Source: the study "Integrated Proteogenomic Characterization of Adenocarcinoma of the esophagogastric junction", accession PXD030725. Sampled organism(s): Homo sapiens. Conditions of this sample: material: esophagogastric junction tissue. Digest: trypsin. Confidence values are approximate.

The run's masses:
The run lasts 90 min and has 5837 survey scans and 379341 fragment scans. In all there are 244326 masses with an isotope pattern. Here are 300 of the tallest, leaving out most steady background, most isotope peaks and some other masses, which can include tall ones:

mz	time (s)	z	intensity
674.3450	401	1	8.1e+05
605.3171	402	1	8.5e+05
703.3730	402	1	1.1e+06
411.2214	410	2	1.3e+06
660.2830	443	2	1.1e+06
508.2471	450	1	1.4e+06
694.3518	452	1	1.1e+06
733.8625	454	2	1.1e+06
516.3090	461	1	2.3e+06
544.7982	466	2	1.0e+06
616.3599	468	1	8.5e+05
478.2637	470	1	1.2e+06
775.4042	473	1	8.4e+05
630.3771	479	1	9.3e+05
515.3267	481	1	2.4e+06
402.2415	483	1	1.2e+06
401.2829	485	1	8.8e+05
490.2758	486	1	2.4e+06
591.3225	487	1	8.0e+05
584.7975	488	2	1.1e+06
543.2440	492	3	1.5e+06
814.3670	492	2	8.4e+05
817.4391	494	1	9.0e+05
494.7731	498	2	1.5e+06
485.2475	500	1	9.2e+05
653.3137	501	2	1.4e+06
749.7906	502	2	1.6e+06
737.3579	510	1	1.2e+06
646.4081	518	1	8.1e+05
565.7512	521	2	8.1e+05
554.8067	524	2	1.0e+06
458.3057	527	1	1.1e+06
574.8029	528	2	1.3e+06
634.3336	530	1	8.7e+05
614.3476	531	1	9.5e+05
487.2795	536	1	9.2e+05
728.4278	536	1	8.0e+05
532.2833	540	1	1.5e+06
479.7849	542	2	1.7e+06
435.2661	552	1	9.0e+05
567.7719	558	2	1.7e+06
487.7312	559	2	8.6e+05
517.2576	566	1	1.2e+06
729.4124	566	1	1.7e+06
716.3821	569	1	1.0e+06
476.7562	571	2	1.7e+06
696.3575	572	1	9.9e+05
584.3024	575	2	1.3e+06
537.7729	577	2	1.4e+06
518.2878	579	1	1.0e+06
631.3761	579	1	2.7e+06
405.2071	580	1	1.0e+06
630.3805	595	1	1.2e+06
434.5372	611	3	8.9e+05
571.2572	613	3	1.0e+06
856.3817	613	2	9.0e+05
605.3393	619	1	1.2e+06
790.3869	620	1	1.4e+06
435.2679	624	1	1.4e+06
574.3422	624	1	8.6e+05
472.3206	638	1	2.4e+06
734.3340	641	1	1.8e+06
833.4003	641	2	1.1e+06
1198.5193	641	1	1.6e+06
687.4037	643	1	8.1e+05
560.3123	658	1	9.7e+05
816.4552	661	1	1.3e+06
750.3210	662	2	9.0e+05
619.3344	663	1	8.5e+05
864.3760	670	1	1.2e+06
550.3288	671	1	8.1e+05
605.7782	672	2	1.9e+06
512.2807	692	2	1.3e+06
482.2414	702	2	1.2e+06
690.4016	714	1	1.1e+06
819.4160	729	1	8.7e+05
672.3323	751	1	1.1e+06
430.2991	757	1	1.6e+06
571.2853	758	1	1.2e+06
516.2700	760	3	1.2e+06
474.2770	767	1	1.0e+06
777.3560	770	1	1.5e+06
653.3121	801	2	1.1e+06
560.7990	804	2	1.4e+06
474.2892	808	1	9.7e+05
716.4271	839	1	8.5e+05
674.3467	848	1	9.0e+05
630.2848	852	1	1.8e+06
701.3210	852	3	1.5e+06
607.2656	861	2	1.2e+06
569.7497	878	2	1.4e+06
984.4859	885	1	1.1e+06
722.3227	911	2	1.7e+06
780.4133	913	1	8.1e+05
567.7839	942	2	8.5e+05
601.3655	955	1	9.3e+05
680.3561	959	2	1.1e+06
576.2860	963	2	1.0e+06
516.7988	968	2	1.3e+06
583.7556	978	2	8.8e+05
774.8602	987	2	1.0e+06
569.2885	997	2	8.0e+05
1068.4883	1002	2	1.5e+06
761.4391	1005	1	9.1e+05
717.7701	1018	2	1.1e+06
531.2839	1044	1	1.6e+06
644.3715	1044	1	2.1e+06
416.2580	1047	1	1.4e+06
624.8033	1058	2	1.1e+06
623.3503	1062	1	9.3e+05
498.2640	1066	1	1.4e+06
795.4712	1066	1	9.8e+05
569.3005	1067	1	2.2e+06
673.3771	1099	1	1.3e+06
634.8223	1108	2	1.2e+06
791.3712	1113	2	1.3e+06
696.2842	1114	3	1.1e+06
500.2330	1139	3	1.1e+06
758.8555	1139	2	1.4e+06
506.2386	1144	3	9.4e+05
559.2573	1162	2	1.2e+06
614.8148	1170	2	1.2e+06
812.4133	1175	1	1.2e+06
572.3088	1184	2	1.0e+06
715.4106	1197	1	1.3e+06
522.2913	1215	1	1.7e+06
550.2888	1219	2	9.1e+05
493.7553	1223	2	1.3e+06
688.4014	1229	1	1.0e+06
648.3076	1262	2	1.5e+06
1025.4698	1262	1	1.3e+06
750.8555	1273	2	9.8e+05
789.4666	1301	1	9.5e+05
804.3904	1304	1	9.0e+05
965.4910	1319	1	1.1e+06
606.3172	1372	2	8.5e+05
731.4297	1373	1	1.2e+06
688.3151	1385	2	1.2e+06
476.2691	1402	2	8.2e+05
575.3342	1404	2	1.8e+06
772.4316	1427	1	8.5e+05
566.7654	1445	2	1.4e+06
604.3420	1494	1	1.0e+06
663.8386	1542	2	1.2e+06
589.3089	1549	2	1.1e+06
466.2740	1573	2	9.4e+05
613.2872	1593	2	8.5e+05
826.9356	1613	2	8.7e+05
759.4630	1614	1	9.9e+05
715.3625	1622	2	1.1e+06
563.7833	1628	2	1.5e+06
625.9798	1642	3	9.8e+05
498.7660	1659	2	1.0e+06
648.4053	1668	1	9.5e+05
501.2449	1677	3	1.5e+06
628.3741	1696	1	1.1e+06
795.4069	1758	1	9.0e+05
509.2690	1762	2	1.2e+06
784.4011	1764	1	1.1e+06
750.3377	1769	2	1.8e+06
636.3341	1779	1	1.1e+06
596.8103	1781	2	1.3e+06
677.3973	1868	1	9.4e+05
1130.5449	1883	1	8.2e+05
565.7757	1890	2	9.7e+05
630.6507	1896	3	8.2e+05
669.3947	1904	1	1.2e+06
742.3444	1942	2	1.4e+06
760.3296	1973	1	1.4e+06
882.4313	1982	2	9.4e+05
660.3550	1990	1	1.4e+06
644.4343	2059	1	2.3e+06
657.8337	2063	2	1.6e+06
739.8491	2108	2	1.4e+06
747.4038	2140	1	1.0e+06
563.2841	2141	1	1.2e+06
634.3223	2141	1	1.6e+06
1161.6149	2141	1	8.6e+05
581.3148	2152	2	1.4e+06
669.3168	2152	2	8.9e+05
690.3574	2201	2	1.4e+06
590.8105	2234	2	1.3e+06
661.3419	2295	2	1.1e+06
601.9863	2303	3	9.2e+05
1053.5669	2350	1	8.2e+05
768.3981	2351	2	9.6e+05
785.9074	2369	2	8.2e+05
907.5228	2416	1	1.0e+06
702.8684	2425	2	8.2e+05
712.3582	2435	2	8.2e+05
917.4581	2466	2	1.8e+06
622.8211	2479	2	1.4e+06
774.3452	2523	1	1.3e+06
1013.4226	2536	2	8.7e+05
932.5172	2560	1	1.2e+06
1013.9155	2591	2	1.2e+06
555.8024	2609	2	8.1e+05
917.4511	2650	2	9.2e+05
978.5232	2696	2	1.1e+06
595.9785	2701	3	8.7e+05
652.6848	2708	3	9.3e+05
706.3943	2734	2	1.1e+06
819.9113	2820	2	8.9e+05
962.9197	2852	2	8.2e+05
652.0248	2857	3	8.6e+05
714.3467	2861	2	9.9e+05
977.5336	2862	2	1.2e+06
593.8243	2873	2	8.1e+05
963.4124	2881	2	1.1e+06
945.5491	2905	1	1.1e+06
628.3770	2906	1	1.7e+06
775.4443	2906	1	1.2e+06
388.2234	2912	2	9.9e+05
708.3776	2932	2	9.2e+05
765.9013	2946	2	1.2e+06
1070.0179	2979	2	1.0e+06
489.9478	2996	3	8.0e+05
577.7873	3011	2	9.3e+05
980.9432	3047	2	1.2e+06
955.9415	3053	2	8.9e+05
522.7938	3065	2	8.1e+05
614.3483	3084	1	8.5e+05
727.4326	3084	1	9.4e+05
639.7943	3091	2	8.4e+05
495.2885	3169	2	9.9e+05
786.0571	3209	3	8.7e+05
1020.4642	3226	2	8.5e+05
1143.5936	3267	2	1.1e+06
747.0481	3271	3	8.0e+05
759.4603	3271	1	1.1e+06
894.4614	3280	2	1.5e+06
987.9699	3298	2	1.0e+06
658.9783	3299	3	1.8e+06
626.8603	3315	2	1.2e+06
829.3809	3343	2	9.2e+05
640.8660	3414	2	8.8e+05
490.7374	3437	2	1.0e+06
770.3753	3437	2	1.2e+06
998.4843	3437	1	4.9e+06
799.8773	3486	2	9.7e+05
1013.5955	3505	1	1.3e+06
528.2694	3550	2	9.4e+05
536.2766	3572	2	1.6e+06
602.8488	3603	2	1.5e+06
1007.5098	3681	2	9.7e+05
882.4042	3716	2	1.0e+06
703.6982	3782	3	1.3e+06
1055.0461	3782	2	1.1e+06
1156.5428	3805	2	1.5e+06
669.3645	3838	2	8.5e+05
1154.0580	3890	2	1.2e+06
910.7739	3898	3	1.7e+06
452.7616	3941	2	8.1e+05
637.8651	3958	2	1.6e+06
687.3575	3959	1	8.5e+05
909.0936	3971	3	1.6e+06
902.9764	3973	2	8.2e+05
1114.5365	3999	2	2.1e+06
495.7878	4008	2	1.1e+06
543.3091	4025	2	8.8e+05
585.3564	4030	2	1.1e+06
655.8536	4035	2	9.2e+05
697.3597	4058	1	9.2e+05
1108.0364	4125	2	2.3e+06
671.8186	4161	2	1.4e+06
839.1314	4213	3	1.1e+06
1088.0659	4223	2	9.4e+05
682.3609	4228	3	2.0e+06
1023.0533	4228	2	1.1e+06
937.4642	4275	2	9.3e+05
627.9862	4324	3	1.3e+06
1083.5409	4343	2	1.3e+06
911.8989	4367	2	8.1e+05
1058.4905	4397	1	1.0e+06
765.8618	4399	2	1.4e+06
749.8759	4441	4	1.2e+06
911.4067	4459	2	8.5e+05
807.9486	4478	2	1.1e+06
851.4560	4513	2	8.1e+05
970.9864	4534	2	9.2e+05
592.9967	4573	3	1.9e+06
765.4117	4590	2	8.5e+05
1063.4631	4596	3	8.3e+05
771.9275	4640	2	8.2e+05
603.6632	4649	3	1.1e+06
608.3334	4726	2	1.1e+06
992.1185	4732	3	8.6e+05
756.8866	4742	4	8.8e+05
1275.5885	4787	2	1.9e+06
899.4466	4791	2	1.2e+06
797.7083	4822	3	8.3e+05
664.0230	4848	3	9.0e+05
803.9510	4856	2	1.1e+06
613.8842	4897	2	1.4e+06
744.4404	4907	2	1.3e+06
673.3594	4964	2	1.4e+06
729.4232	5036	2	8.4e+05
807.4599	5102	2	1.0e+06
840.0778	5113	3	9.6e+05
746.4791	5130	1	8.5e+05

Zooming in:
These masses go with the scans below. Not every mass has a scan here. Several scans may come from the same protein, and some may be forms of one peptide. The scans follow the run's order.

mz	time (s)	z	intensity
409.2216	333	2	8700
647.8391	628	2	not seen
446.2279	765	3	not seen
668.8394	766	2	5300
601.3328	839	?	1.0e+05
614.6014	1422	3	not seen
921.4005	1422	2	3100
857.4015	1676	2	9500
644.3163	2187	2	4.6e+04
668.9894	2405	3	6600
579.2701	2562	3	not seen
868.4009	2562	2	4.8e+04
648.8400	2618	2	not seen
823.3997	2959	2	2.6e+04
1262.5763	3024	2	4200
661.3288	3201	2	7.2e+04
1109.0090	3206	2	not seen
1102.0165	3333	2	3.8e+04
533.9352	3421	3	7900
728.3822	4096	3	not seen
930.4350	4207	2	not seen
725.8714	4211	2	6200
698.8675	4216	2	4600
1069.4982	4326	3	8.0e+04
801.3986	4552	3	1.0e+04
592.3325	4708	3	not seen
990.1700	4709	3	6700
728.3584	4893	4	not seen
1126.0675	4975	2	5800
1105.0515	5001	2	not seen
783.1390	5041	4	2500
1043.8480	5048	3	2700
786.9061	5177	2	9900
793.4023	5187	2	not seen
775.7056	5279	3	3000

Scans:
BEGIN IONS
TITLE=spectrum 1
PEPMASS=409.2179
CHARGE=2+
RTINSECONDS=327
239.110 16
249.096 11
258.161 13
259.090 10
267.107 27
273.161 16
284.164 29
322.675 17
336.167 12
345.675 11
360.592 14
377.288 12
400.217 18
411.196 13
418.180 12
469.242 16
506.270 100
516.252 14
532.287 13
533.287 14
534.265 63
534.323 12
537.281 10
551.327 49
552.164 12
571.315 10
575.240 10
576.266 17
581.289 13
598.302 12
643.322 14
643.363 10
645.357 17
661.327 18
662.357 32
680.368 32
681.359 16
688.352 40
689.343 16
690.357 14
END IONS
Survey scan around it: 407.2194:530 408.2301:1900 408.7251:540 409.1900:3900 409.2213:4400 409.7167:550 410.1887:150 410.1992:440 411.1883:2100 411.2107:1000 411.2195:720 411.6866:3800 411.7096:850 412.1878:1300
Fragment annotation: 551.327 -> y5, 680.368 -> y6 +E, 267.107 -> b2 +HE, 534.265 -> b5 +GPL, 336.167 -> b6++ +H, 662.357 -> y6-H2O, 249.096 -> b2-H2O, 516.252 -> b5-H2O, 239.110 -> a2, 506.270 -> a5, 400.217 -> p-H2O++
Top hit: HEGPLHK
P(correct): 0.60
Lower-ranked matches: n/a

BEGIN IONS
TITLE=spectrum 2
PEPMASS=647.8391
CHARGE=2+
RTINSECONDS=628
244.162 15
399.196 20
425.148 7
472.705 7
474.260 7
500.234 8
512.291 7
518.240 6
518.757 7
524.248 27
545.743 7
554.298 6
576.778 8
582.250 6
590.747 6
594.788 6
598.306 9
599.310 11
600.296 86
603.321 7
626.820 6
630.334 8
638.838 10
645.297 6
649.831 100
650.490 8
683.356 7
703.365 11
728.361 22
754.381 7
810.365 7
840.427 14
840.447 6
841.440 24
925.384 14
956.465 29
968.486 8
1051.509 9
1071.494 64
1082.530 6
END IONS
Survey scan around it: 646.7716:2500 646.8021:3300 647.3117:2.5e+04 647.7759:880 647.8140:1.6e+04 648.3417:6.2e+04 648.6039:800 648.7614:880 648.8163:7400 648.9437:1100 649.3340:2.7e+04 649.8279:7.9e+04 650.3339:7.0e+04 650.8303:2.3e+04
Fragment annotation: 474.260 -> y4, 703.365 -> y6 +TQ, 840.427 -> y7 +H, 968.486 -> y8 +Q, 1082.530 -> y9 +N, 598.306 -> y10++ +L, 638.838 -> p-H2O++
Top hit: VLNQHTQLEGR
P(correct): 0.90
Lower-ranked matches: n/a

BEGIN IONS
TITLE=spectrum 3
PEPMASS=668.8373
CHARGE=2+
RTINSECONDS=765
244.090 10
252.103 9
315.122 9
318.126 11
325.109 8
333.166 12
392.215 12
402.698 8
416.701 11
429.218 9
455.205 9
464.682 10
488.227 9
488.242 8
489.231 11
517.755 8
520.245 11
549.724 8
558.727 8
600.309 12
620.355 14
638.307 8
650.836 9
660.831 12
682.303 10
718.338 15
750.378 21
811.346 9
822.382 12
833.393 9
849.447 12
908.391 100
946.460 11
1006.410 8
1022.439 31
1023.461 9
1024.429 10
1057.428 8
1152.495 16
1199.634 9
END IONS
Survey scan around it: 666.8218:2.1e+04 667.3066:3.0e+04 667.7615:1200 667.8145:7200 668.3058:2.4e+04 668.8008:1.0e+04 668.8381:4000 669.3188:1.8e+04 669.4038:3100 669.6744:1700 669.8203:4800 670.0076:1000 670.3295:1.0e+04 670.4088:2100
Fragment annotation: 392.215 -> y4, 750.378 -> y7 +MNI, 849.447 -> y8 +V, 1199.634 -> y11 +NVH, 600.309 -> y11++, 488.242 -> b4, 718.338 -> b6 +VM, 416.701 -> b7++ +N, 333.166 -> b3-H2O
Top hit: HNVHVMNISTGK
P(correct): 0.99
Lower-ranked matches: n/a

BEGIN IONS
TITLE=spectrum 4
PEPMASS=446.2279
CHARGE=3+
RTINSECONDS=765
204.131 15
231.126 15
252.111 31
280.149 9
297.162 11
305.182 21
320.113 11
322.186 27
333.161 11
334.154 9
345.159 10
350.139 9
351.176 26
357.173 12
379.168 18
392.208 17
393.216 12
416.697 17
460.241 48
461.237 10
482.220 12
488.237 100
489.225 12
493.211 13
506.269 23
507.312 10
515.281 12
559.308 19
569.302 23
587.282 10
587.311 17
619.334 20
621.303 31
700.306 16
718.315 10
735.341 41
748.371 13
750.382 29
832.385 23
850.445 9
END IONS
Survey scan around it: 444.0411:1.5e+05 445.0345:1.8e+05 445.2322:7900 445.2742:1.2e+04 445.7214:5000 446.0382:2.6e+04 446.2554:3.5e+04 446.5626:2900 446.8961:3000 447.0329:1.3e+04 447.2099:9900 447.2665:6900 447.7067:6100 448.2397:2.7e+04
Same neutral mass as scan 3, at another charge and at about the same time. The peaks in common include scan 3's b4, b7++, y4 and y7.
Fragment annotation: 204.131 -> y2 +GK, 305.182 -> y3 +T, 392.208 -> y4 +S, 619.334 -> y6 +NI, 750.382 -> y7 +M, 252.111 -> b2 +HN, 351.176 -> b3 +V, 488.237 -> b4 +H, 587.311 -> b5 +V, 832.385 -> b7 +MN, 416.697 -> b7++, 333.161 -> b3-H2O, 334.154 -> b3-NH3, 569.302 -> b5-H2O, 587.282 -> b11-NH3++, 460.241 -> a4, 559.308 -> a5, 345.159 -> int VMN, 482.220 -> int HVMN
Top hit: HNVHVMNISTGK
P(correct): 0.99
Lower-ranked matches: n/a

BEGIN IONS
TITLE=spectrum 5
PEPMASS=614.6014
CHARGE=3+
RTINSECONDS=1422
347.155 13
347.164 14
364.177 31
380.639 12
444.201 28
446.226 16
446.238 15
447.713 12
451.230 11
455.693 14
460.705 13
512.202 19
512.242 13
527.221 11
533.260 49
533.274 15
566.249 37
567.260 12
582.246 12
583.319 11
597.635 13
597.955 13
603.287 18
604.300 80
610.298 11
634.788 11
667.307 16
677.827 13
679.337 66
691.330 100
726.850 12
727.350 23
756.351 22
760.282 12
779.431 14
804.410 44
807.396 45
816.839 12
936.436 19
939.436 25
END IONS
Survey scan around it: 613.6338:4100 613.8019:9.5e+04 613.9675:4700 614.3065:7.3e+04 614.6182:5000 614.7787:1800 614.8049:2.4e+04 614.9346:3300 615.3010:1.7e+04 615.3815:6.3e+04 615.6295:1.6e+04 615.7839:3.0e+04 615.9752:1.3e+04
Fragment annotation: 451.230 -> y3 +EFR, 566.249 -> y4 +D, 679.337 -> y5 +L, 807.396 -> y6 +Q, 936.436 -> y7 +E, 444.201 -> b4, 582.246 -> b10++, 760.282 -> b7-H2O
Top hit: EKDASSC[Carbamidomethyl]QEQLDEFR
P(correct): 0.90
Lower-ranked matches: n/a

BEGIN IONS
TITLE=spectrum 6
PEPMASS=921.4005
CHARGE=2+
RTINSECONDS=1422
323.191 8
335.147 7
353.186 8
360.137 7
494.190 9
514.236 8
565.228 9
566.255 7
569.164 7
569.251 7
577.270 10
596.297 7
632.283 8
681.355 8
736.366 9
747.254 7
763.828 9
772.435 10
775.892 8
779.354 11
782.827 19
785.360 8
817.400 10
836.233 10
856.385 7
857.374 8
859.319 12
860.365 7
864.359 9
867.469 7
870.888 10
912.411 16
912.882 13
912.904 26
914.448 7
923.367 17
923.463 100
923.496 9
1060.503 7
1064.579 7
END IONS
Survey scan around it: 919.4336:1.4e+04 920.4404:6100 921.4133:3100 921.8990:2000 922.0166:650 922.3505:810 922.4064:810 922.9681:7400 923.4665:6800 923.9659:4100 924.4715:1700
Fragment annotation: 566.255 -> y4, 912.411 -> p-H2O++, 912.882 -> p-NH3++
Top hit: EKDASSC[Carbamidomethyl]QEQLDEFR
P(correct): 0.60
Lower-ranked matches: n/a

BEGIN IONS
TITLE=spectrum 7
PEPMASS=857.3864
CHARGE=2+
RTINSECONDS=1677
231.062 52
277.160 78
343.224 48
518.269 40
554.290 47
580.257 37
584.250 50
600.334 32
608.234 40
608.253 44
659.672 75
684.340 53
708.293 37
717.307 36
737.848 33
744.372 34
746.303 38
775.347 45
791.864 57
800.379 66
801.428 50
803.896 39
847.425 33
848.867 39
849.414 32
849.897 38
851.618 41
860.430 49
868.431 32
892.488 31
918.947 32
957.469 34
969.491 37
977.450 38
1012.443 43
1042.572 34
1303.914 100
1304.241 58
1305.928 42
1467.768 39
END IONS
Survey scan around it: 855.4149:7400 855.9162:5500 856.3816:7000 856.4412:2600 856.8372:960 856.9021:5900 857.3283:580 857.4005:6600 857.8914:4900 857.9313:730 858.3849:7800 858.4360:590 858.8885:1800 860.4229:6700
Fragment annotation: 868.431 -> y8, 969.491 -> y9 +T, 684.340 -> y12++ +NFH, 791.864 -> y14++ +SQ, 608.253 -> b5, 584.250 -> b10++, 600.334 -> y6-H2O, 775.347 -> b14-H2O++, 580.257 -> a5
Top hit: MSQNFHTSYAETLGK
P(correct): 0.90
Lower-ranked matches: n/a

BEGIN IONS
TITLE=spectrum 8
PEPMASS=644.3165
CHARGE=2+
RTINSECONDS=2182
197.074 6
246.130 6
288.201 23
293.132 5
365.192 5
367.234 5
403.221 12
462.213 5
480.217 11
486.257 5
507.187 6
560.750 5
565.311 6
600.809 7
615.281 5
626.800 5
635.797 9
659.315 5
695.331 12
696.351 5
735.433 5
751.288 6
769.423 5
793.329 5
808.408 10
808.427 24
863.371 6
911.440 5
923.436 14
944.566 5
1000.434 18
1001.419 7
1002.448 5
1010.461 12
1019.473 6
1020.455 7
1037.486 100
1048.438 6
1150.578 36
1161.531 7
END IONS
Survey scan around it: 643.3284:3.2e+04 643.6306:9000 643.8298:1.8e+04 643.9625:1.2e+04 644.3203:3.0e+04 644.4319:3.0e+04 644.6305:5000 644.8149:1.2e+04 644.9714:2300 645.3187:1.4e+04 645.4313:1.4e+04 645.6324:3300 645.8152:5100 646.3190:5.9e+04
Fragment annotation: 288.201 -> y2 +LR, 695.331 -> y5 +YED, 808.427 -> y6 +L, 923.436 -> y7 +D, 1037.486 -> y8 +N, 1150.578 -> y9 +I, 365.192 -> b3 +HIN, 480.217 -> b4 +D, 1000.434 -> b8, 1019.473 -> y8-H2O, 1020.455 -> y8-NH3, 462.213 -> b4-H2O, 635.797 -> p-NH3++
Top hit: HINDLYEDLR
P(correct): 0.99
Lower-ranked matches: n/a

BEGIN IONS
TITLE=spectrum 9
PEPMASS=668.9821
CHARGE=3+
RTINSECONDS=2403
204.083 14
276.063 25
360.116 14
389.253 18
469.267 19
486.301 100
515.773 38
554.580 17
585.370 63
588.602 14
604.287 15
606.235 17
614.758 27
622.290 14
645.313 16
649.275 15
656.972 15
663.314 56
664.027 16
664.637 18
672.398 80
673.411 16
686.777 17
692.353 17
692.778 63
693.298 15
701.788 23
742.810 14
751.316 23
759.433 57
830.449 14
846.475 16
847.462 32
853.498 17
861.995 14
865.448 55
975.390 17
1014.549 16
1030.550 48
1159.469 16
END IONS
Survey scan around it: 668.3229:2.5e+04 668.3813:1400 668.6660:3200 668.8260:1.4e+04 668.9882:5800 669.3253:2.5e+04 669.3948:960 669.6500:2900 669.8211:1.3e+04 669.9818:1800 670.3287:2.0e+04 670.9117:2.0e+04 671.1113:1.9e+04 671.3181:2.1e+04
Fragment annotation: 389.253 -> y3 +TLR, 486.301 -> y4 +P, 585.370 -> y5 +V, 672.398 -> y6 +S, 759.433 -> y7 +S, 846.475 -> y8 +S, 1030.550 -> y10 +PS, 515.773 -> y10++, 865.448 -> y16++, 276.063 -> b2 +C[Carbamidomethyl]D, 975.390 -> b8, 1159.469 -> b10 +PS, 469.267 -> y4-NH3, 614.758 -> b11-H2O++, 701.788 -> b13-H2O++, 751.316 -> b14-H2O++, 663.314 -> p-NH3+++
Top hit: C[Carbamidomethyl]DSFLHQSPSSSSVPTLR
P(correct): 0.90
Lower-ranked matches: n/a

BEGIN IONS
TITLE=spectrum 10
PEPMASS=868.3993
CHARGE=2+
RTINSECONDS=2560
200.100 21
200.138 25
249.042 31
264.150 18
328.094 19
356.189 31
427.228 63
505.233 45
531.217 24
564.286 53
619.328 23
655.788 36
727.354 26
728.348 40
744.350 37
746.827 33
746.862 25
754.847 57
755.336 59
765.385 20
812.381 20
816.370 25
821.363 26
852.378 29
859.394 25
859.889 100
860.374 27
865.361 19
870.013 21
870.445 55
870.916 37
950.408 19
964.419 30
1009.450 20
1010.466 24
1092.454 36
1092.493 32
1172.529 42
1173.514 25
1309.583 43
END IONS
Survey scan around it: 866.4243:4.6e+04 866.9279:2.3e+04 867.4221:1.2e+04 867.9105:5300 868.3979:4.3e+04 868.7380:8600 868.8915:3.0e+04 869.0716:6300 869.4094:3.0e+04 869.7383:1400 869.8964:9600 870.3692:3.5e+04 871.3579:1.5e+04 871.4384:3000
Fragment annotation: 505.233 -> y4, 765.385 -> y6 +FL, 1009.450 -> y8 +ED, 1172.529 -> y9 +Y, 1309.583 -> y10 +H, 754.847 -> y12++ +QA, 356.189 -> b3 +NLQ, 427.228 -> b4 +A, 564.286 -> b5 +H, 727.354 -> b6 +Y, 200.138 -> a2, 859.394 -> p-H2O++, 859.889 -> p-NH3++, 200.100 -> int QA
Top hit: NLQAHYEDFLQDSR
P(correct): 0.99
Lower-ranked matches: n/a

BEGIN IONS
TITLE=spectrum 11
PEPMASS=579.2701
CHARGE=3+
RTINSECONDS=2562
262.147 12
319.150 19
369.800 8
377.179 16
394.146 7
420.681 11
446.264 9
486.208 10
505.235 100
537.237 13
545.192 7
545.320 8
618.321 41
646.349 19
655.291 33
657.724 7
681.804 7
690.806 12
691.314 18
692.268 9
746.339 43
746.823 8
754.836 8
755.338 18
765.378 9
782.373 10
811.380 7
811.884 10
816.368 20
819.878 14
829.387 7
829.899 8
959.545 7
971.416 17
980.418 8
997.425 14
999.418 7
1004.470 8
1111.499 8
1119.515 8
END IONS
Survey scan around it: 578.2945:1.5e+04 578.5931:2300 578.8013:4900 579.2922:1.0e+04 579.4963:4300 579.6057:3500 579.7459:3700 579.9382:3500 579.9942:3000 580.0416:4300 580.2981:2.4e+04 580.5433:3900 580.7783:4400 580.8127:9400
The same neutral mass as scan 10, at another charge and at about the same time. The peaks in common include that scan's y4, y6 and y12++.
Fragment annotation: 262.147 -> y2 +SR, 377.179 -> y3 +D, 505.235 -> y4 +Q, 618.321 -> y5 +L, 765.378 -> y6 +F, 655.291 -> y10++, 690.806 -> y11++ +A, 754.836 -> y12++ +Q, 811.380 -> y13++ +L, 971.416 -> b8, 486.208 -> b8++, 681.804 -> y11-H2O++, 746.339 -> y12-NH3++, 545.192 -> int HYED, 811.884 -> y13++ 13C
Top hit: NLQAHYEDFLQDSR
P(correct): 0.99
Lower-ranked matches: n/a

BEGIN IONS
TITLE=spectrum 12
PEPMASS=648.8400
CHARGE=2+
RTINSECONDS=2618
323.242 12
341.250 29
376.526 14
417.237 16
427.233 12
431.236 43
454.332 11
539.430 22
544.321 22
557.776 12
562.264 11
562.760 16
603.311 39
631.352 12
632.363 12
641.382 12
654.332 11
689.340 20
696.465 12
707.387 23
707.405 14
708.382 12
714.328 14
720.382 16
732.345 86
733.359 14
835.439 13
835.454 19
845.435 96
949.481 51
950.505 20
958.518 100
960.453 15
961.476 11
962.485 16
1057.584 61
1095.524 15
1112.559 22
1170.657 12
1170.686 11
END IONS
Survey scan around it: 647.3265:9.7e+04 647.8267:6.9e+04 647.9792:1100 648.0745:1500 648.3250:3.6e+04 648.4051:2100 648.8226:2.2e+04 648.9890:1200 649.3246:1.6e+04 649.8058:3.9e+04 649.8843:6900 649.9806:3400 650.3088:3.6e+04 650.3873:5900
Fragment annotation: 431.236 -> y3 +HFK, 544.321 -> y4 +I, 707.387 -> y5 +Y, 835.439 -> y6 +Q, 949.481 -> y7 +N, 1112.559 -> y8 +Y, 1095.524 -> y8-NH3
Top hit: ALYNQYIHFK
P(correct): 0.99
Lower-ranked matches: n/a

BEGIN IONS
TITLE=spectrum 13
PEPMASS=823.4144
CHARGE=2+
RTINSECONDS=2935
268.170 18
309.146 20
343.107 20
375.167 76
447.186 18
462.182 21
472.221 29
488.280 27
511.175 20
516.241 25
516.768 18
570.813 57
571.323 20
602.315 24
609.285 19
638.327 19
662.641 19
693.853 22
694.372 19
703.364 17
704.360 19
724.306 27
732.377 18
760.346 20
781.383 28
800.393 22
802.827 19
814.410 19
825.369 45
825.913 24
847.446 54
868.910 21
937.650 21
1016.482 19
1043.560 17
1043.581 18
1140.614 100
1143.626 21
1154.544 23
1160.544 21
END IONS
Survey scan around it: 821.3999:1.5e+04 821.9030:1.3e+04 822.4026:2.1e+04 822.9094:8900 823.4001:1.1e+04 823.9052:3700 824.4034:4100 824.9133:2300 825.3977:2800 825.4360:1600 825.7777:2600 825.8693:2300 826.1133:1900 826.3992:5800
Fragment annotation: 847.446 -> y8, 1043.560 -> y10 +PV, 1140.614 -> y11 +P, 570.813 -> y11++, 375.167 -> b3 +LC[Carbamidomethyl]T, 814.410 -> p-H2O++
Top hit: LC[Carbamidomethyl]TMPPVGTDLNTVK
P(correct): 0.85
Lower-ranked matches: n/a

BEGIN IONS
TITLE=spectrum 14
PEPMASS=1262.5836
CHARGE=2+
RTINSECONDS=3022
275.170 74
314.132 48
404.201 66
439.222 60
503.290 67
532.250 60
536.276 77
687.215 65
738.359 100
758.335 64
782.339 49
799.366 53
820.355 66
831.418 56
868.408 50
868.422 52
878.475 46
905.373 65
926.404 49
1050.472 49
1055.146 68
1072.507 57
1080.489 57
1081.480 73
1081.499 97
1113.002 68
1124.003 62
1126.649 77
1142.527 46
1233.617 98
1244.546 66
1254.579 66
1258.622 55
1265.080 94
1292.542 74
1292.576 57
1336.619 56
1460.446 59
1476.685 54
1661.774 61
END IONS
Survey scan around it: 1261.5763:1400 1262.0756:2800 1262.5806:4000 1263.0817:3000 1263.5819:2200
Fragment annotation: 275.170 -> y2 +QK, 503.290 -> y4 +VE, 878.475 -> y7 +DLF, 738.359 -> y12++, 1661.774 -> y14 +SV, 831.418 -> y14++, 1292.542 -> b12, 758.335 -> b7-H2O
Top hit: TTVETEDSSVENPEQDLFVEQK
P(correct): 0.90
Lower-ranked matches: n/a

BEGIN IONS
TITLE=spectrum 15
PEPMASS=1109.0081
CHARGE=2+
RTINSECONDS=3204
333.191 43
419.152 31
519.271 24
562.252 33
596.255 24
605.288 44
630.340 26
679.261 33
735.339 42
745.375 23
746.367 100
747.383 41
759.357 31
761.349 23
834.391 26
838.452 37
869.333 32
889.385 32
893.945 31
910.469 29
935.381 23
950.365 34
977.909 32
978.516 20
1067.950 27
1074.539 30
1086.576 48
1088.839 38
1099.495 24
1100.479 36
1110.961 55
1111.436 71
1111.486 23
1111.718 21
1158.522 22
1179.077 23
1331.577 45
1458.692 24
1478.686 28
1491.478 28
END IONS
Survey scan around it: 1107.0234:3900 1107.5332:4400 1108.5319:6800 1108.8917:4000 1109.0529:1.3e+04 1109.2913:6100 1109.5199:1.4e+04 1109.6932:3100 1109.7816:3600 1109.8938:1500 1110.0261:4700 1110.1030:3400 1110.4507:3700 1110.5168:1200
Fragment annotation: 333.191 -> y2 +WK, 519.271 -> y3 +W, 745.375 -> y5 +PE, 419.152 -> b4, 889.385 -> b8, 1100.479 -> p-NH3++
Top hit: GETMEVIEKPENDPEWWK
P(correct): 0.90
Lower-ranked matches: n/a

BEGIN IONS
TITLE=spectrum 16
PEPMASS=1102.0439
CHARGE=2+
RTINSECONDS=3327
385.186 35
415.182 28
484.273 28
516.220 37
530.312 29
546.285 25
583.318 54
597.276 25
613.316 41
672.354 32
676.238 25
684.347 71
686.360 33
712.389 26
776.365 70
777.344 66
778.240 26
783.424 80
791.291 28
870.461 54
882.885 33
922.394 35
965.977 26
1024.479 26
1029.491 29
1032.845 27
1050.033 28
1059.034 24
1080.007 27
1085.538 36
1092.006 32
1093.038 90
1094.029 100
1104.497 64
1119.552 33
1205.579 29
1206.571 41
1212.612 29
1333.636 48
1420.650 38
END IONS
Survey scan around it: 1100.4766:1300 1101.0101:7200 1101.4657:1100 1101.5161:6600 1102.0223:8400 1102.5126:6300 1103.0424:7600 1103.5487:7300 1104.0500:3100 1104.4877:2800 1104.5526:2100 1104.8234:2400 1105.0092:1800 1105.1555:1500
Fragment annotation: 776.365 -> y6, 1205.579 -> y10, 1333.636 -> y11 +Q, 1420.650 -> y12 +S, 484.273 -> b5, 613.316 -> b6 +E, 684.347 -> b7 +A, 783.424 -> b8 +V, 870.461 -> b9 +S, 1085.538 -> b11 +QS, 1093.038 -> p-H2O++, 415.182 -> int DEAV
Top hit: ALALDEAVSQSTQITEFHDK
P(correct): 0.90
Lower-ranked matches: n/a

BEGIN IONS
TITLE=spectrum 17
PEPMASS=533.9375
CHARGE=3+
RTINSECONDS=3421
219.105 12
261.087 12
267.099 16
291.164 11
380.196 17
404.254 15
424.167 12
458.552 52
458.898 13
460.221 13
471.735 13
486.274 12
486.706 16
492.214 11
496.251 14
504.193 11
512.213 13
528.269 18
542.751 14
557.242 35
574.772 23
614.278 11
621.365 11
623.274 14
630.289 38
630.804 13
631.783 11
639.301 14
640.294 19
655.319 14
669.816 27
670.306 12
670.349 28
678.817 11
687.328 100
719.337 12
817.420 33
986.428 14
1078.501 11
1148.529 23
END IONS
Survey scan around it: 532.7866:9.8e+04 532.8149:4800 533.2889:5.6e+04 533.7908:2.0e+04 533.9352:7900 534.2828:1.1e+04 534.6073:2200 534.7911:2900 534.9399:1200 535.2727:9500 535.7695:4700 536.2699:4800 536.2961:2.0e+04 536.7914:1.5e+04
Fragment annotation: 291.164 -> y3 +SGK, 404.254 -> y4 +L, 670.349 -> y6 +EH, 817.420 -> y7 +F, 1148.529 -> y10 +AEM, 574.772 -> y10++, 687.328 -> y12++ +PQ, 458.552 -> y12+++, 496.251 -> y13+++ +L, 630.289 -> y11-NH3++, 678.817 -> y12-NH3++, 528.269 -> p-NH3+++
Top hit: LLPQAEMFEHLSGK
P(correct): 0.90
Lower-ranked matches: n/a

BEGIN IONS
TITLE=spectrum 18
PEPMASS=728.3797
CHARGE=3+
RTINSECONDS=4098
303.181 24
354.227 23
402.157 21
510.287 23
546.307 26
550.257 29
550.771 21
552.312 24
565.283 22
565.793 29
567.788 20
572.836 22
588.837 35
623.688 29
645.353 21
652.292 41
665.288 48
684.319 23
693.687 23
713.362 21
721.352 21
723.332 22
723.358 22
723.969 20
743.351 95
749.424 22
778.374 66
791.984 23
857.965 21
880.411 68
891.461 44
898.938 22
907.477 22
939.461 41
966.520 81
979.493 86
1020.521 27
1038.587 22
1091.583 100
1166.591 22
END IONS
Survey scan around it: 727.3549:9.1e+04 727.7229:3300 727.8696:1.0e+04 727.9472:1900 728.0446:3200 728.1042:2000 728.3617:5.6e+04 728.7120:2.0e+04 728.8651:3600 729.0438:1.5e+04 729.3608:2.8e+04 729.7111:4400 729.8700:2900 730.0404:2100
Fragment annotation: 303.181 -> y2 +QR, 880.411 -> y7, 979.493 -> y8 +V, 749.424 -> b7, 1091.583 -> b11, 891.461 -> y16-NH3++
Top hit: IIASHQVLN[Deamidated]GGIVDIFSDQR
P(correct): 0.75
Lower-ranked matches: n/a

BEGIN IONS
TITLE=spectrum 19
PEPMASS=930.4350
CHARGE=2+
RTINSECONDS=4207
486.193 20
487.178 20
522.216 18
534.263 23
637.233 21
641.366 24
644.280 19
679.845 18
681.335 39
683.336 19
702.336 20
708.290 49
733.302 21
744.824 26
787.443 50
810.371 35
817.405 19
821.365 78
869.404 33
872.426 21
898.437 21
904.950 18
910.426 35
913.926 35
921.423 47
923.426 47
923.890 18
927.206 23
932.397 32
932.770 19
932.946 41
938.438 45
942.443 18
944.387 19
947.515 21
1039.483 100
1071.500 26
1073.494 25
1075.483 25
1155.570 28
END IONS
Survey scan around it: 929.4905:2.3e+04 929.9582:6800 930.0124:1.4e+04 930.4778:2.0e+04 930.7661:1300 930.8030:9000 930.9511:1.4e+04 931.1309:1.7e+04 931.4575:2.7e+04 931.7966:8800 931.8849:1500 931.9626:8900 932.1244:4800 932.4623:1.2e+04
Fragment annotation: 534.263 -> y4, 681.335 -> y5 +F, 810.371 -> y6 +E, 938.438 -> y7 +Q, 1039.483 -> y8 +T, 522.216 -> b5, 708.290 -> b7 +DA, 821.365 -> b8 +I, 644.280 -> b7-CH4SO, 921.423 -> p-H2O++
Top hit: M[Oxidation]LSSSDAITQEFMDLR
P(correct): 0.90
Lower-ranked matches: n/a

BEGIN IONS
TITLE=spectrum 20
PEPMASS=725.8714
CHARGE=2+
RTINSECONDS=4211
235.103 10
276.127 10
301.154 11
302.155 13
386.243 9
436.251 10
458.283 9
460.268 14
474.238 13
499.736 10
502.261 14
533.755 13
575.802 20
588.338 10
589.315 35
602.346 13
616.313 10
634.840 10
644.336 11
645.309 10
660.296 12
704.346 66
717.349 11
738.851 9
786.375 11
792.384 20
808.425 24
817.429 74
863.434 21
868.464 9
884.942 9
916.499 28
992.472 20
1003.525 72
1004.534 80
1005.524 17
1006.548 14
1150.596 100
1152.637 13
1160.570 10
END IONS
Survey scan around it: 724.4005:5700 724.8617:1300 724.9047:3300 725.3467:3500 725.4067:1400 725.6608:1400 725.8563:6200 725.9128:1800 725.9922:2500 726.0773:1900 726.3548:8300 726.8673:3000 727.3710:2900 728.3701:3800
Fragment annotation: 460.268 -> y4, 589.315 -> y5 +E, 704.346 -> y6 +D, 817.429 -> y7 +L, 916.499 -> y8 +V, 1003.525 -> y9 +S, 502.261 -> y9++, 1150.596 -> y10 +F, 575.802 -> y10++, 301.154 -> b3 +NSV, 616.313 -> b6-H2O, 717.349 -> p-NH3++, 1004.534 -> y9 13C
Top hit: NSVFSVLDEEIAK
P(correct): 0.99
Lower-ranked matches: n/a

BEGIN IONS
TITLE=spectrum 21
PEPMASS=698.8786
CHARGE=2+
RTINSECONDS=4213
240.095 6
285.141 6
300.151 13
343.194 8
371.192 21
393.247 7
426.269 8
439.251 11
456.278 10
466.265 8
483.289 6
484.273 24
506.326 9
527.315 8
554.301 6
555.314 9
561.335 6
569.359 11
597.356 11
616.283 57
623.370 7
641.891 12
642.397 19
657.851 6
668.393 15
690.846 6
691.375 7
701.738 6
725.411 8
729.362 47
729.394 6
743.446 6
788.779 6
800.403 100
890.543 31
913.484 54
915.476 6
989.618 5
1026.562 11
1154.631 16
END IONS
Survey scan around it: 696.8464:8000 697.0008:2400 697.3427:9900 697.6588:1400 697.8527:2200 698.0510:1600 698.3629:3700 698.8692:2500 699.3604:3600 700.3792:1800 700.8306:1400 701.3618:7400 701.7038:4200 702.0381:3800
Fragment annotation: 616.283 -> y5, 729.362 -> y6 +L, 800.403 -> y7 +A, 913.484 -> y8 +L, 1026.562 -> y9 +L, 1154.631 -> y11 +GA, 300.151 -> b3 +LEG, 371.192 -> b4 +A, 484.273 -> b5 +L, 597.356 -> b6 +L, 668.393 -> b7 +A, 466.265 -> b5-H2O, 343.194 -> a4, 456.278 -> a5, 569.359 -> a6
Top hit: LEGALLALGQFQH
P(correct): 0.99
Lower-ranked matches: n/a

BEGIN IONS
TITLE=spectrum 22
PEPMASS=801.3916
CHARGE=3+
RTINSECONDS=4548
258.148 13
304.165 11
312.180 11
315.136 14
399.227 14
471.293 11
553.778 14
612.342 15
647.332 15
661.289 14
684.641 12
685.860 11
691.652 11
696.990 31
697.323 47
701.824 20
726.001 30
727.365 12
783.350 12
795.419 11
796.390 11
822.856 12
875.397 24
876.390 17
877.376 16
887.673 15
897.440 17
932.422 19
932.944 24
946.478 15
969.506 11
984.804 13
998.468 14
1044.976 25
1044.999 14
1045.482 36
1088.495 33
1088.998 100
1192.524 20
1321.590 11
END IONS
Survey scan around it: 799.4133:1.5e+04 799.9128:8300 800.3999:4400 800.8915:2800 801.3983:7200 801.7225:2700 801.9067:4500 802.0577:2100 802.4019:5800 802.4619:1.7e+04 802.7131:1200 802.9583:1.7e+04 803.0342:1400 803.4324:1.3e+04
Fragment annotation: 312.180 -> y2 +HR, 877.376 -> y7, 1192.524 -> y10 +IDS, 875.397 -> y15++, 1044.976 -> y18++ +PEL, 696.990 -> y18+++, 1088.495 -> y19++ +S, 726.001 -> y19+++, 969.506 -> b9, 697.323 -> y18+++ 13C, 1045.482 -> y18++ 13C
Top hit: LISPELANMIQIDSSEFSDHR
P(correct): 0.90
Lower-ranked matches: n/a

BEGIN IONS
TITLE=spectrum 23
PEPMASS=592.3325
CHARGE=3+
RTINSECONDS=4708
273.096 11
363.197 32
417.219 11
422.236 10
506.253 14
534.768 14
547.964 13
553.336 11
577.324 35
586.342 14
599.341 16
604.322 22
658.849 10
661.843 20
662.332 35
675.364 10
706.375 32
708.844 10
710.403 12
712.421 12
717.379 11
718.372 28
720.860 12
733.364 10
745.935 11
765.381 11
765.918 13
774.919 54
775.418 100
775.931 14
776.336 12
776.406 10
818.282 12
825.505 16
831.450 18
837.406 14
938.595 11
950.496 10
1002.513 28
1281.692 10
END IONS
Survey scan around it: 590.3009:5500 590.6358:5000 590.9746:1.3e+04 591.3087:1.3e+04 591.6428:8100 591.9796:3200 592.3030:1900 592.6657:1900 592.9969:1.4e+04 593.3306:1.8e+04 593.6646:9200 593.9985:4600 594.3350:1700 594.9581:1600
Fragment annotation: 363.197 -> y3 +TSR, 577.324 -> y5 +TL, 706.375 -> y6 +E, 837.406 -> y7 +M, 950.496 -> y8 +L, 604.322 -> y10++ +KE, 661.843 -> y11++ +D, 718.372 -> y12++ +L, 774.919 -> y13++ +L, 831.450 -> y14++ +L, 825.505 -> b7, 938.595 -> b8 +L, 765.918 -> y13-H2O++, 1281.692 -> b11-H2O, 586.342 -> p-H2O+++, 775.418 -> y13++ 13C
Top hit: LLLLDKELMETLTSR
P(correct): 0.99
Lower-ranked matches: n/a

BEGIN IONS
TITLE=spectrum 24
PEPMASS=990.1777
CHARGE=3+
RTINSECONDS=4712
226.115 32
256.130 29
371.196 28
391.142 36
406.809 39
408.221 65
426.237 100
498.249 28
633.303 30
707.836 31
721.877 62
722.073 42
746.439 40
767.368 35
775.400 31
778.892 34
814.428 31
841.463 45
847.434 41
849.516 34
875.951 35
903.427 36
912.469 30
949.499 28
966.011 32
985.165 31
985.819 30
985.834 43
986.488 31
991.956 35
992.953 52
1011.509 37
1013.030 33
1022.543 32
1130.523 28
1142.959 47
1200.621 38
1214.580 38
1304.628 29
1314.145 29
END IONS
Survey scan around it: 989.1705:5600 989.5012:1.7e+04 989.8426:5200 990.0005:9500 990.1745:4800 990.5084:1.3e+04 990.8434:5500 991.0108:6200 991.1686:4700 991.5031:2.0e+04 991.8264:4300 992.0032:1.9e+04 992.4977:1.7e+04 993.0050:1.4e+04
Fragment annotation: 707.836 -> y12++, 371.196 -> b3 +RVD, 841.463 -> b8, 912.469 -> b9 +A, 1011.509 -> b19++, 1304.628 -> b24++
Top hit: RVDVNSAVAMGEVILAVC[Carbamidomethyl]HPDC[Carbamidomethyl]ITTIK
P(correct): 0.60
Lower-ranked matches: n/a

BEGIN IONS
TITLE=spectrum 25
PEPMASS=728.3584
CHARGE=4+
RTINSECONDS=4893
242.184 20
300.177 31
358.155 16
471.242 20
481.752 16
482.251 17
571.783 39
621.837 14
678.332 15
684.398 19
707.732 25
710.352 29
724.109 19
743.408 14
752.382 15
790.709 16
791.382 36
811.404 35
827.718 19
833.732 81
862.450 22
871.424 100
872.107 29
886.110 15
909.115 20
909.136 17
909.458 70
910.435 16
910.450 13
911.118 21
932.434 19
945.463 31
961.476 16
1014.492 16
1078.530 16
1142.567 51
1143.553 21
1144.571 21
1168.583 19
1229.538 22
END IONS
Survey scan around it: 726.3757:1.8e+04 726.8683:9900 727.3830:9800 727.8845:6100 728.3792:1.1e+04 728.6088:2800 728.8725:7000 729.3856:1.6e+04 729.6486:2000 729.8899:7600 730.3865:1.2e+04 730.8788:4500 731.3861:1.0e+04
Fragment annotation: 932.434 -> y7, 1142.567 -> y9 +PL, 571.783 -> y9++, 945.463 -> y15++, 1078.530 -> y17++ +EH, 752.382 -> y18+++ +V, 790.709 -> y19+++ +D, 833.732 -> y20+++ +E, 871.424 -> y21+++ +I, 909.115 -> y22+++ +L, 910.450 -> b23+++, 724.109 -> p-NH3++++, 471.242 -> int LIED
Top hit: GQLIEDVEHTFEEIKPLYEHLHAY
P(correct): 0.90
Lower-ranked matches: n/a

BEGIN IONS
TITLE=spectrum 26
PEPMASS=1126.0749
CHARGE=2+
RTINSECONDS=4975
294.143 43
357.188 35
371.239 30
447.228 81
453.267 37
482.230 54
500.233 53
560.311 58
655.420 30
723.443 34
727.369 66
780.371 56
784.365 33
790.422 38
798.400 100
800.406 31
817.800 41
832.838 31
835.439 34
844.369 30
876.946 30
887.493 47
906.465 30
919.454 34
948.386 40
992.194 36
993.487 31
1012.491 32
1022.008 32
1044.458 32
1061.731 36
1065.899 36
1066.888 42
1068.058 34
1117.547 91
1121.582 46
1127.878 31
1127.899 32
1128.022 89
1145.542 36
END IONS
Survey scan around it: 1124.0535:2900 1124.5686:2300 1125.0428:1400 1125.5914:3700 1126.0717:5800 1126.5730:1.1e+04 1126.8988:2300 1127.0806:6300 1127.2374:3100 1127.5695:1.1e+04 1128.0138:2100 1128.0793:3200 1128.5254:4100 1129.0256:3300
Fragment annotation: 447.228 -> y4, 560.311 -> y5 +I, 887.493 -> y8 +VDL, 500.233 -> b4, 727.369 -> b6 +VQ, 798.400 -> b7 +A, 482.230 -> b4-H2O, 1117.547 -> p-NH3++
Top hit: EIQEVQAFTGNFVDLISGQR
P(correct): 0.90
Lower-ranked matches: n/a

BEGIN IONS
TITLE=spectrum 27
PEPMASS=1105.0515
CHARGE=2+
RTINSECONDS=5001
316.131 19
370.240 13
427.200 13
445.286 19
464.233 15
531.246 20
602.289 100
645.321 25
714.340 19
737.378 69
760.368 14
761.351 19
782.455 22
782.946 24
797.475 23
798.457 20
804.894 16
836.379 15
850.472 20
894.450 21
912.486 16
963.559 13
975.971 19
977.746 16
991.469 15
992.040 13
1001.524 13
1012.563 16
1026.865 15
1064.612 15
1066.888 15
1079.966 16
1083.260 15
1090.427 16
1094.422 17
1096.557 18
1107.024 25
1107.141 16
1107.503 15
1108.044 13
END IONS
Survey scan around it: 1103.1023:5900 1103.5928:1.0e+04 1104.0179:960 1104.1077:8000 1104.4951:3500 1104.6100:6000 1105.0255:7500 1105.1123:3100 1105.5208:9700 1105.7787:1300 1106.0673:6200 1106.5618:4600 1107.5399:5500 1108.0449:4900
Fragment annotation: 737.378 -> y6, 850.472 -> y7 +I, 963.559 -> y8 +L, 1096.557 -> p-NH3++
Top hit: EAQTLC[Carbamidomethyl]DELSVLIGEQYLK
P(correct): 0.60
Lower-ranked matches: n/a

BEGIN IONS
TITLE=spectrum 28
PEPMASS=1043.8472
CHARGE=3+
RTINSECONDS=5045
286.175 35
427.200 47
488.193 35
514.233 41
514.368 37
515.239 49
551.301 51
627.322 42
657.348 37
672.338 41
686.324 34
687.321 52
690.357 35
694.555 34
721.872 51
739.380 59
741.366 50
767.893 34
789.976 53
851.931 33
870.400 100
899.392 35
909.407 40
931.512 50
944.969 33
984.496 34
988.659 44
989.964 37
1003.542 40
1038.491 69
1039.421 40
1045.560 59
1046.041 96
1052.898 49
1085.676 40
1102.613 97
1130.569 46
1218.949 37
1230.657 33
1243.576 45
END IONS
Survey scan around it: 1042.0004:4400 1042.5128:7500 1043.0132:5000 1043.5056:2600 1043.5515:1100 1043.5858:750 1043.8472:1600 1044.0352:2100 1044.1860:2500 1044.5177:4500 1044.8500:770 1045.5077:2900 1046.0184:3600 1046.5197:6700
Fragment annotation: 427.200 -> y3 +HDR, 514.233 -> y4 +S, 627.322 -> y5 +L, 741.366 -> y6 +N, 870.400 -> y7 +E, 1243.576 -> y10 +EML, 686.324 -> y11++ +Q, 690.357 -> b6, 931.512 -> b8 +QI, 551.301 -> b10++ +AV, 1230.657 -> b11 +E, 1130.569 -> b20++, 672.338 -> b6-H2O, 657.348 -> b12-H2O++, 721.872 -> b13-H2O++
Top hit: RLEAGYQIAVETEQIGQEMLENLSHDR
P(correct): 0.90
Lower-ranked matches: n/a

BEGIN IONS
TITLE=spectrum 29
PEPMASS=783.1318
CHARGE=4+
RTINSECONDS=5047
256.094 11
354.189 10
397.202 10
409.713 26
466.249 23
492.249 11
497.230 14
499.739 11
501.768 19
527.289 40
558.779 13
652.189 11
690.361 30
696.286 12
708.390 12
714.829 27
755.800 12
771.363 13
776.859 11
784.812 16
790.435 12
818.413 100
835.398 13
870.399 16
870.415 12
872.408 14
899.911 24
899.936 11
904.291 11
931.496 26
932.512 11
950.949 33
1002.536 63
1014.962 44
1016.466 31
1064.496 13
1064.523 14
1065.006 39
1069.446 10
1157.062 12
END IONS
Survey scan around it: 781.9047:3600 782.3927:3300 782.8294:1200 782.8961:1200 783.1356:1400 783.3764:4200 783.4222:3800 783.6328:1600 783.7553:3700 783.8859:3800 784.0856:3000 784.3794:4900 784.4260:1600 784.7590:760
The same neutral mass as scan 28, at another charge and at about the same time. Shared peaks include that scan's b6, b8 and y7.
Fragment annotation: 870.399 -> y7, 492.249 -> y8++ +L, 714.829 -> y12++, 771.363 -> y13++ +I, 835.398 -> y14++ +Q, 899.911 -> y15++ +E, 1014.962 -> y17++ +ET, 1064.496 -> y18++ +V, 527.289 -> b5, 690.361 -> b6 +Y, 818.413 -> b7 +Q, 409.713 -> b7++, 931.496 -> b8 +I, 466.249 -> b8++, 1002.536 -> b9 +A, 501.768 -> b9++, 1065.006 -> b19-H2O++
Top hit: RLEAGYQIAVETEQIGQEMLENLSHDR
P(correct): 0.90
Lower-ranked matches: n/a

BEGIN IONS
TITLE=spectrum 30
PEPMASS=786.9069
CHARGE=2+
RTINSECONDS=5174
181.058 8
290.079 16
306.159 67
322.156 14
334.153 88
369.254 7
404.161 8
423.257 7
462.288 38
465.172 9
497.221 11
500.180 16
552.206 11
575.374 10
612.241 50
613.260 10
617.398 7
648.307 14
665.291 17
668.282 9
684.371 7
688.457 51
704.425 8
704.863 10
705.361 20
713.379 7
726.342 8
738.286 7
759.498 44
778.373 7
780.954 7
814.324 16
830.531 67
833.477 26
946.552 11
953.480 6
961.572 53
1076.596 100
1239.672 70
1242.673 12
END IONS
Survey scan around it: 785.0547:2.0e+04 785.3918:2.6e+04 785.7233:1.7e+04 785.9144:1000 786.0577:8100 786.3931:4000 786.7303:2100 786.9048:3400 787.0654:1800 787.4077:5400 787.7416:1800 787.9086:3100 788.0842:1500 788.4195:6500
Fragment annotation: 462.288 -> y4, 575.374 -> y5 +L, 688.457 -> y6 +L, 759.498 -> y7 +A, 830.531 -> y8 +A, 961.572 -> y9 +M, 1076.596 -> y10 +D, 1239.672 -> y11 +Y, 713.379 -> y12++ +W, 334.153 -> b2 +FW, 497.221 -> b3 +Y, 612.241 -> b4 +D, 814.324 -> b6 +MA, 704.863 -> y12-NH3++, 306.159 -> a2, 465.172 -> int WYD
Top hit: FWYDMAALLTTIK
P(correct): 0.99
Lower-ranked matches: n/a

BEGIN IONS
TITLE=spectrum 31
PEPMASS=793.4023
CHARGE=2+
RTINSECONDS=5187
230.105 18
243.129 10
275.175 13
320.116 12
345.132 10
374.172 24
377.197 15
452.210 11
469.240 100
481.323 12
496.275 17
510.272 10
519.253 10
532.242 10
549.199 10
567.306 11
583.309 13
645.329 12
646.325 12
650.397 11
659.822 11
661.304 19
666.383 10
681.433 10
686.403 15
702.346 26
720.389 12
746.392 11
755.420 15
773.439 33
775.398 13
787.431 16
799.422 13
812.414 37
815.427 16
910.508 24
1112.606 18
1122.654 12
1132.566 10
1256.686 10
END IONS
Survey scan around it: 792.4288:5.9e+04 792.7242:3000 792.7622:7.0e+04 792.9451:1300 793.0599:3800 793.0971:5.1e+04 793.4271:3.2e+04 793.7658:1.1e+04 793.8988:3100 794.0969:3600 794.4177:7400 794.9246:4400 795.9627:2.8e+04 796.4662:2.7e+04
Fragment annotation: 812.414 -> y8, 243.129 -> b2 +EL, 374.172 -> b3 +M, 661.304 -> b6 +MGV
Top hit: ELMMGVLGPLSIDPN
P(correct): 0.55
Lower-ranked matches: n/a

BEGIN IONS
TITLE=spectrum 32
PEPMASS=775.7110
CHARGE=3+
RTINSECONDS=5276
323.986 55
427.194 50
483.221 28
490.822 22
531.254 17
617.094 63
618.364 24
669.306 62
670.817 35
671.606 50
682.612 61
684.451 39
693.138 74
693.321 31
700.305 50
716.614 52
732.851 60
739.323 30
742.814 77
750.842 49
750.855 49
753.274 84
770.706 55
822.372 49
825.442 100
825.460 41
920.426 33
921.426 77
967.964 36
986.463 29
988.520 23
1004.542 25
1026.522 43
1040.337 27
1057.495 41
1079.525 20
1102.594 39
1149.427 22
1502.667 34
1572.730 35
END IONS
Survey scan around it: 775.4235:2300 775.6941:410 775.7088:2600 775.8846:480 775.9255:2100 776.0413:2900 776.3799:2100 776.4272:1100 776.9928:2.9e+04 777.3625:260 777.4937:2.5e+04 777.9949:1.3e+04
Fragment annotation: no assignments
Top hit: no reliable match

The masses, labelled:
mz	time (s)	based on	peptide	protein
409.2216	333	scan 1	HEGPLHK (uncertain)	ACE2, if the peptide is right
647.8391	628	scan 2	VLNQHTQLEGR	MACF1
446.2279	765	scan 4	HNVHVMNISTGK	WDR13
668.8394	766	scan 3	HNVHVMNISTGK	WDR13
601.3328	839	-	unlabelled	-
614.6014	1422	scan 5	EKDASSC[Carbamidomethyl]QEQLDEFR	MACF1
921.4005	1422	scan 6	EKDASSC[Carbamidomethyl]QEQLDEFR (uncertain)	MACF1, if the peptide is right
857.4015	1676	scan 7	MSQNFHTSYAETLGK	MACF1
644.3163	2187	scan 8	HINDLYEDLR	MACF1
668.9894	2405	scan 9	C[Carbamidomethyl]DSFLHQSPSSSSVPTLR	MACF1
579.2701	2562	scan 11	NLQAHYEDFLQDSR	MACF1
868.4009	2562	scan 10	NLQAHYEDFLQDSR	MACF1
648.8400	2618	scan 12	ALYNQYIHFK	MACF1
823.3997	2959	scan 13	LC[Carbamidomethyl]TMPPVGTDLNTVK	MACF1
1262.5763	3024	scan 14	TTVETEDSSVENPEQDLFVEQK	MACF1
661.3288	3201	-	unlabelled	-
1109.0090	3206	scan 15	GETMEVIEKPENDPEWWK	NCK2
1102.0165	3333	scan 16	ALALDEAVSQSTQITEFHDK	MACF1
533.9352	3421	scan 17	LLPQAEMFEHLSGK	MACF1
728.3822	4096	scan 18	IIASHQVLN[Deamidated]GGIVDIFSDQR (uncertain)	MACF1, if the peptide is right
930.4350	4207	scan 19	M[Oxidation]LSSSDAITQEFMDLR	MACF1
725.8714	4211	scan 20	NSVFSVLDEEIAK	MACF1
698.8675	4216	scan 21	LEGALLALGQFQH	MACF1 (or a close relative)
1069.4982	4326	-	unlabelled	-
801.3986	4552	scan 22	LISPELANMIQIDSSEFSDHR	MACF1
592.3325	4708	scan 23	LLLLDKELMETLTSR	MACF1
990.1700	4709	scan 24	RVDVNSAVAMGEVILAVC[Carbamidomethyl]HPDC[Carbamidomethyl]ITTIK (uncertain)	MACF1, if the peptide is right
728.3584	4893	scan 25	GQLIEDVEHTFEEIKPLYEHLHAY	ACE2
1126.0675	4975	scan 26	EIQEVQAFTGNFVDLISGQR	MACF1
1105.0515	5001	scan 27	EAQTLC[Carbamidomethyl]DELSVLIGEQYLK (uncertain)	MACF1, if the peptide is right
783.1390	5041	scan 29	RLEAGYQIAVETEQIGQEMLENLSHDR	VTI1A
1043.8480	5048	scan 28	RLEAGYQIAVETEQIGQEMLENLSHDR	VTI1A
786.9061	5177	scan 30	FWYDMAALLTTIK	MACF1
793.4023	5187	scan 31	ELMMGVLGPLSIDPN (uncertain)	MACF1, if the peptide is right
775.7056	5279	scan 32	unlabelled	-

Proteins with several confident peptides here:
- Scans 2, 5, 7, 8, 9, 10, 11, 12, 13, 14, 16, 17, 19, 20, 21, 22, 23, 26 and 30: 18 peptides of Microtubule-actin cross-linking factor 1, isoforms 1/2/3/4/5 (MACF1, Q9UPN3). These scans cover residues 98-107, 351-360, 646-660, 992-1005, 1115-1132, 1211-1223, 1374-1389, 1986-2000, 2070-2091, 2578-2597, 2755-2775, 3485-3495, 4219-4232, 4319-4333, 5880-5899, 6009-6021, 6136-6150 and 6218-6230 of its 7388 residues. 1 of the peptides could also come from a close relative. Scans 6, 18, 24, 27 and 31 may belong here too.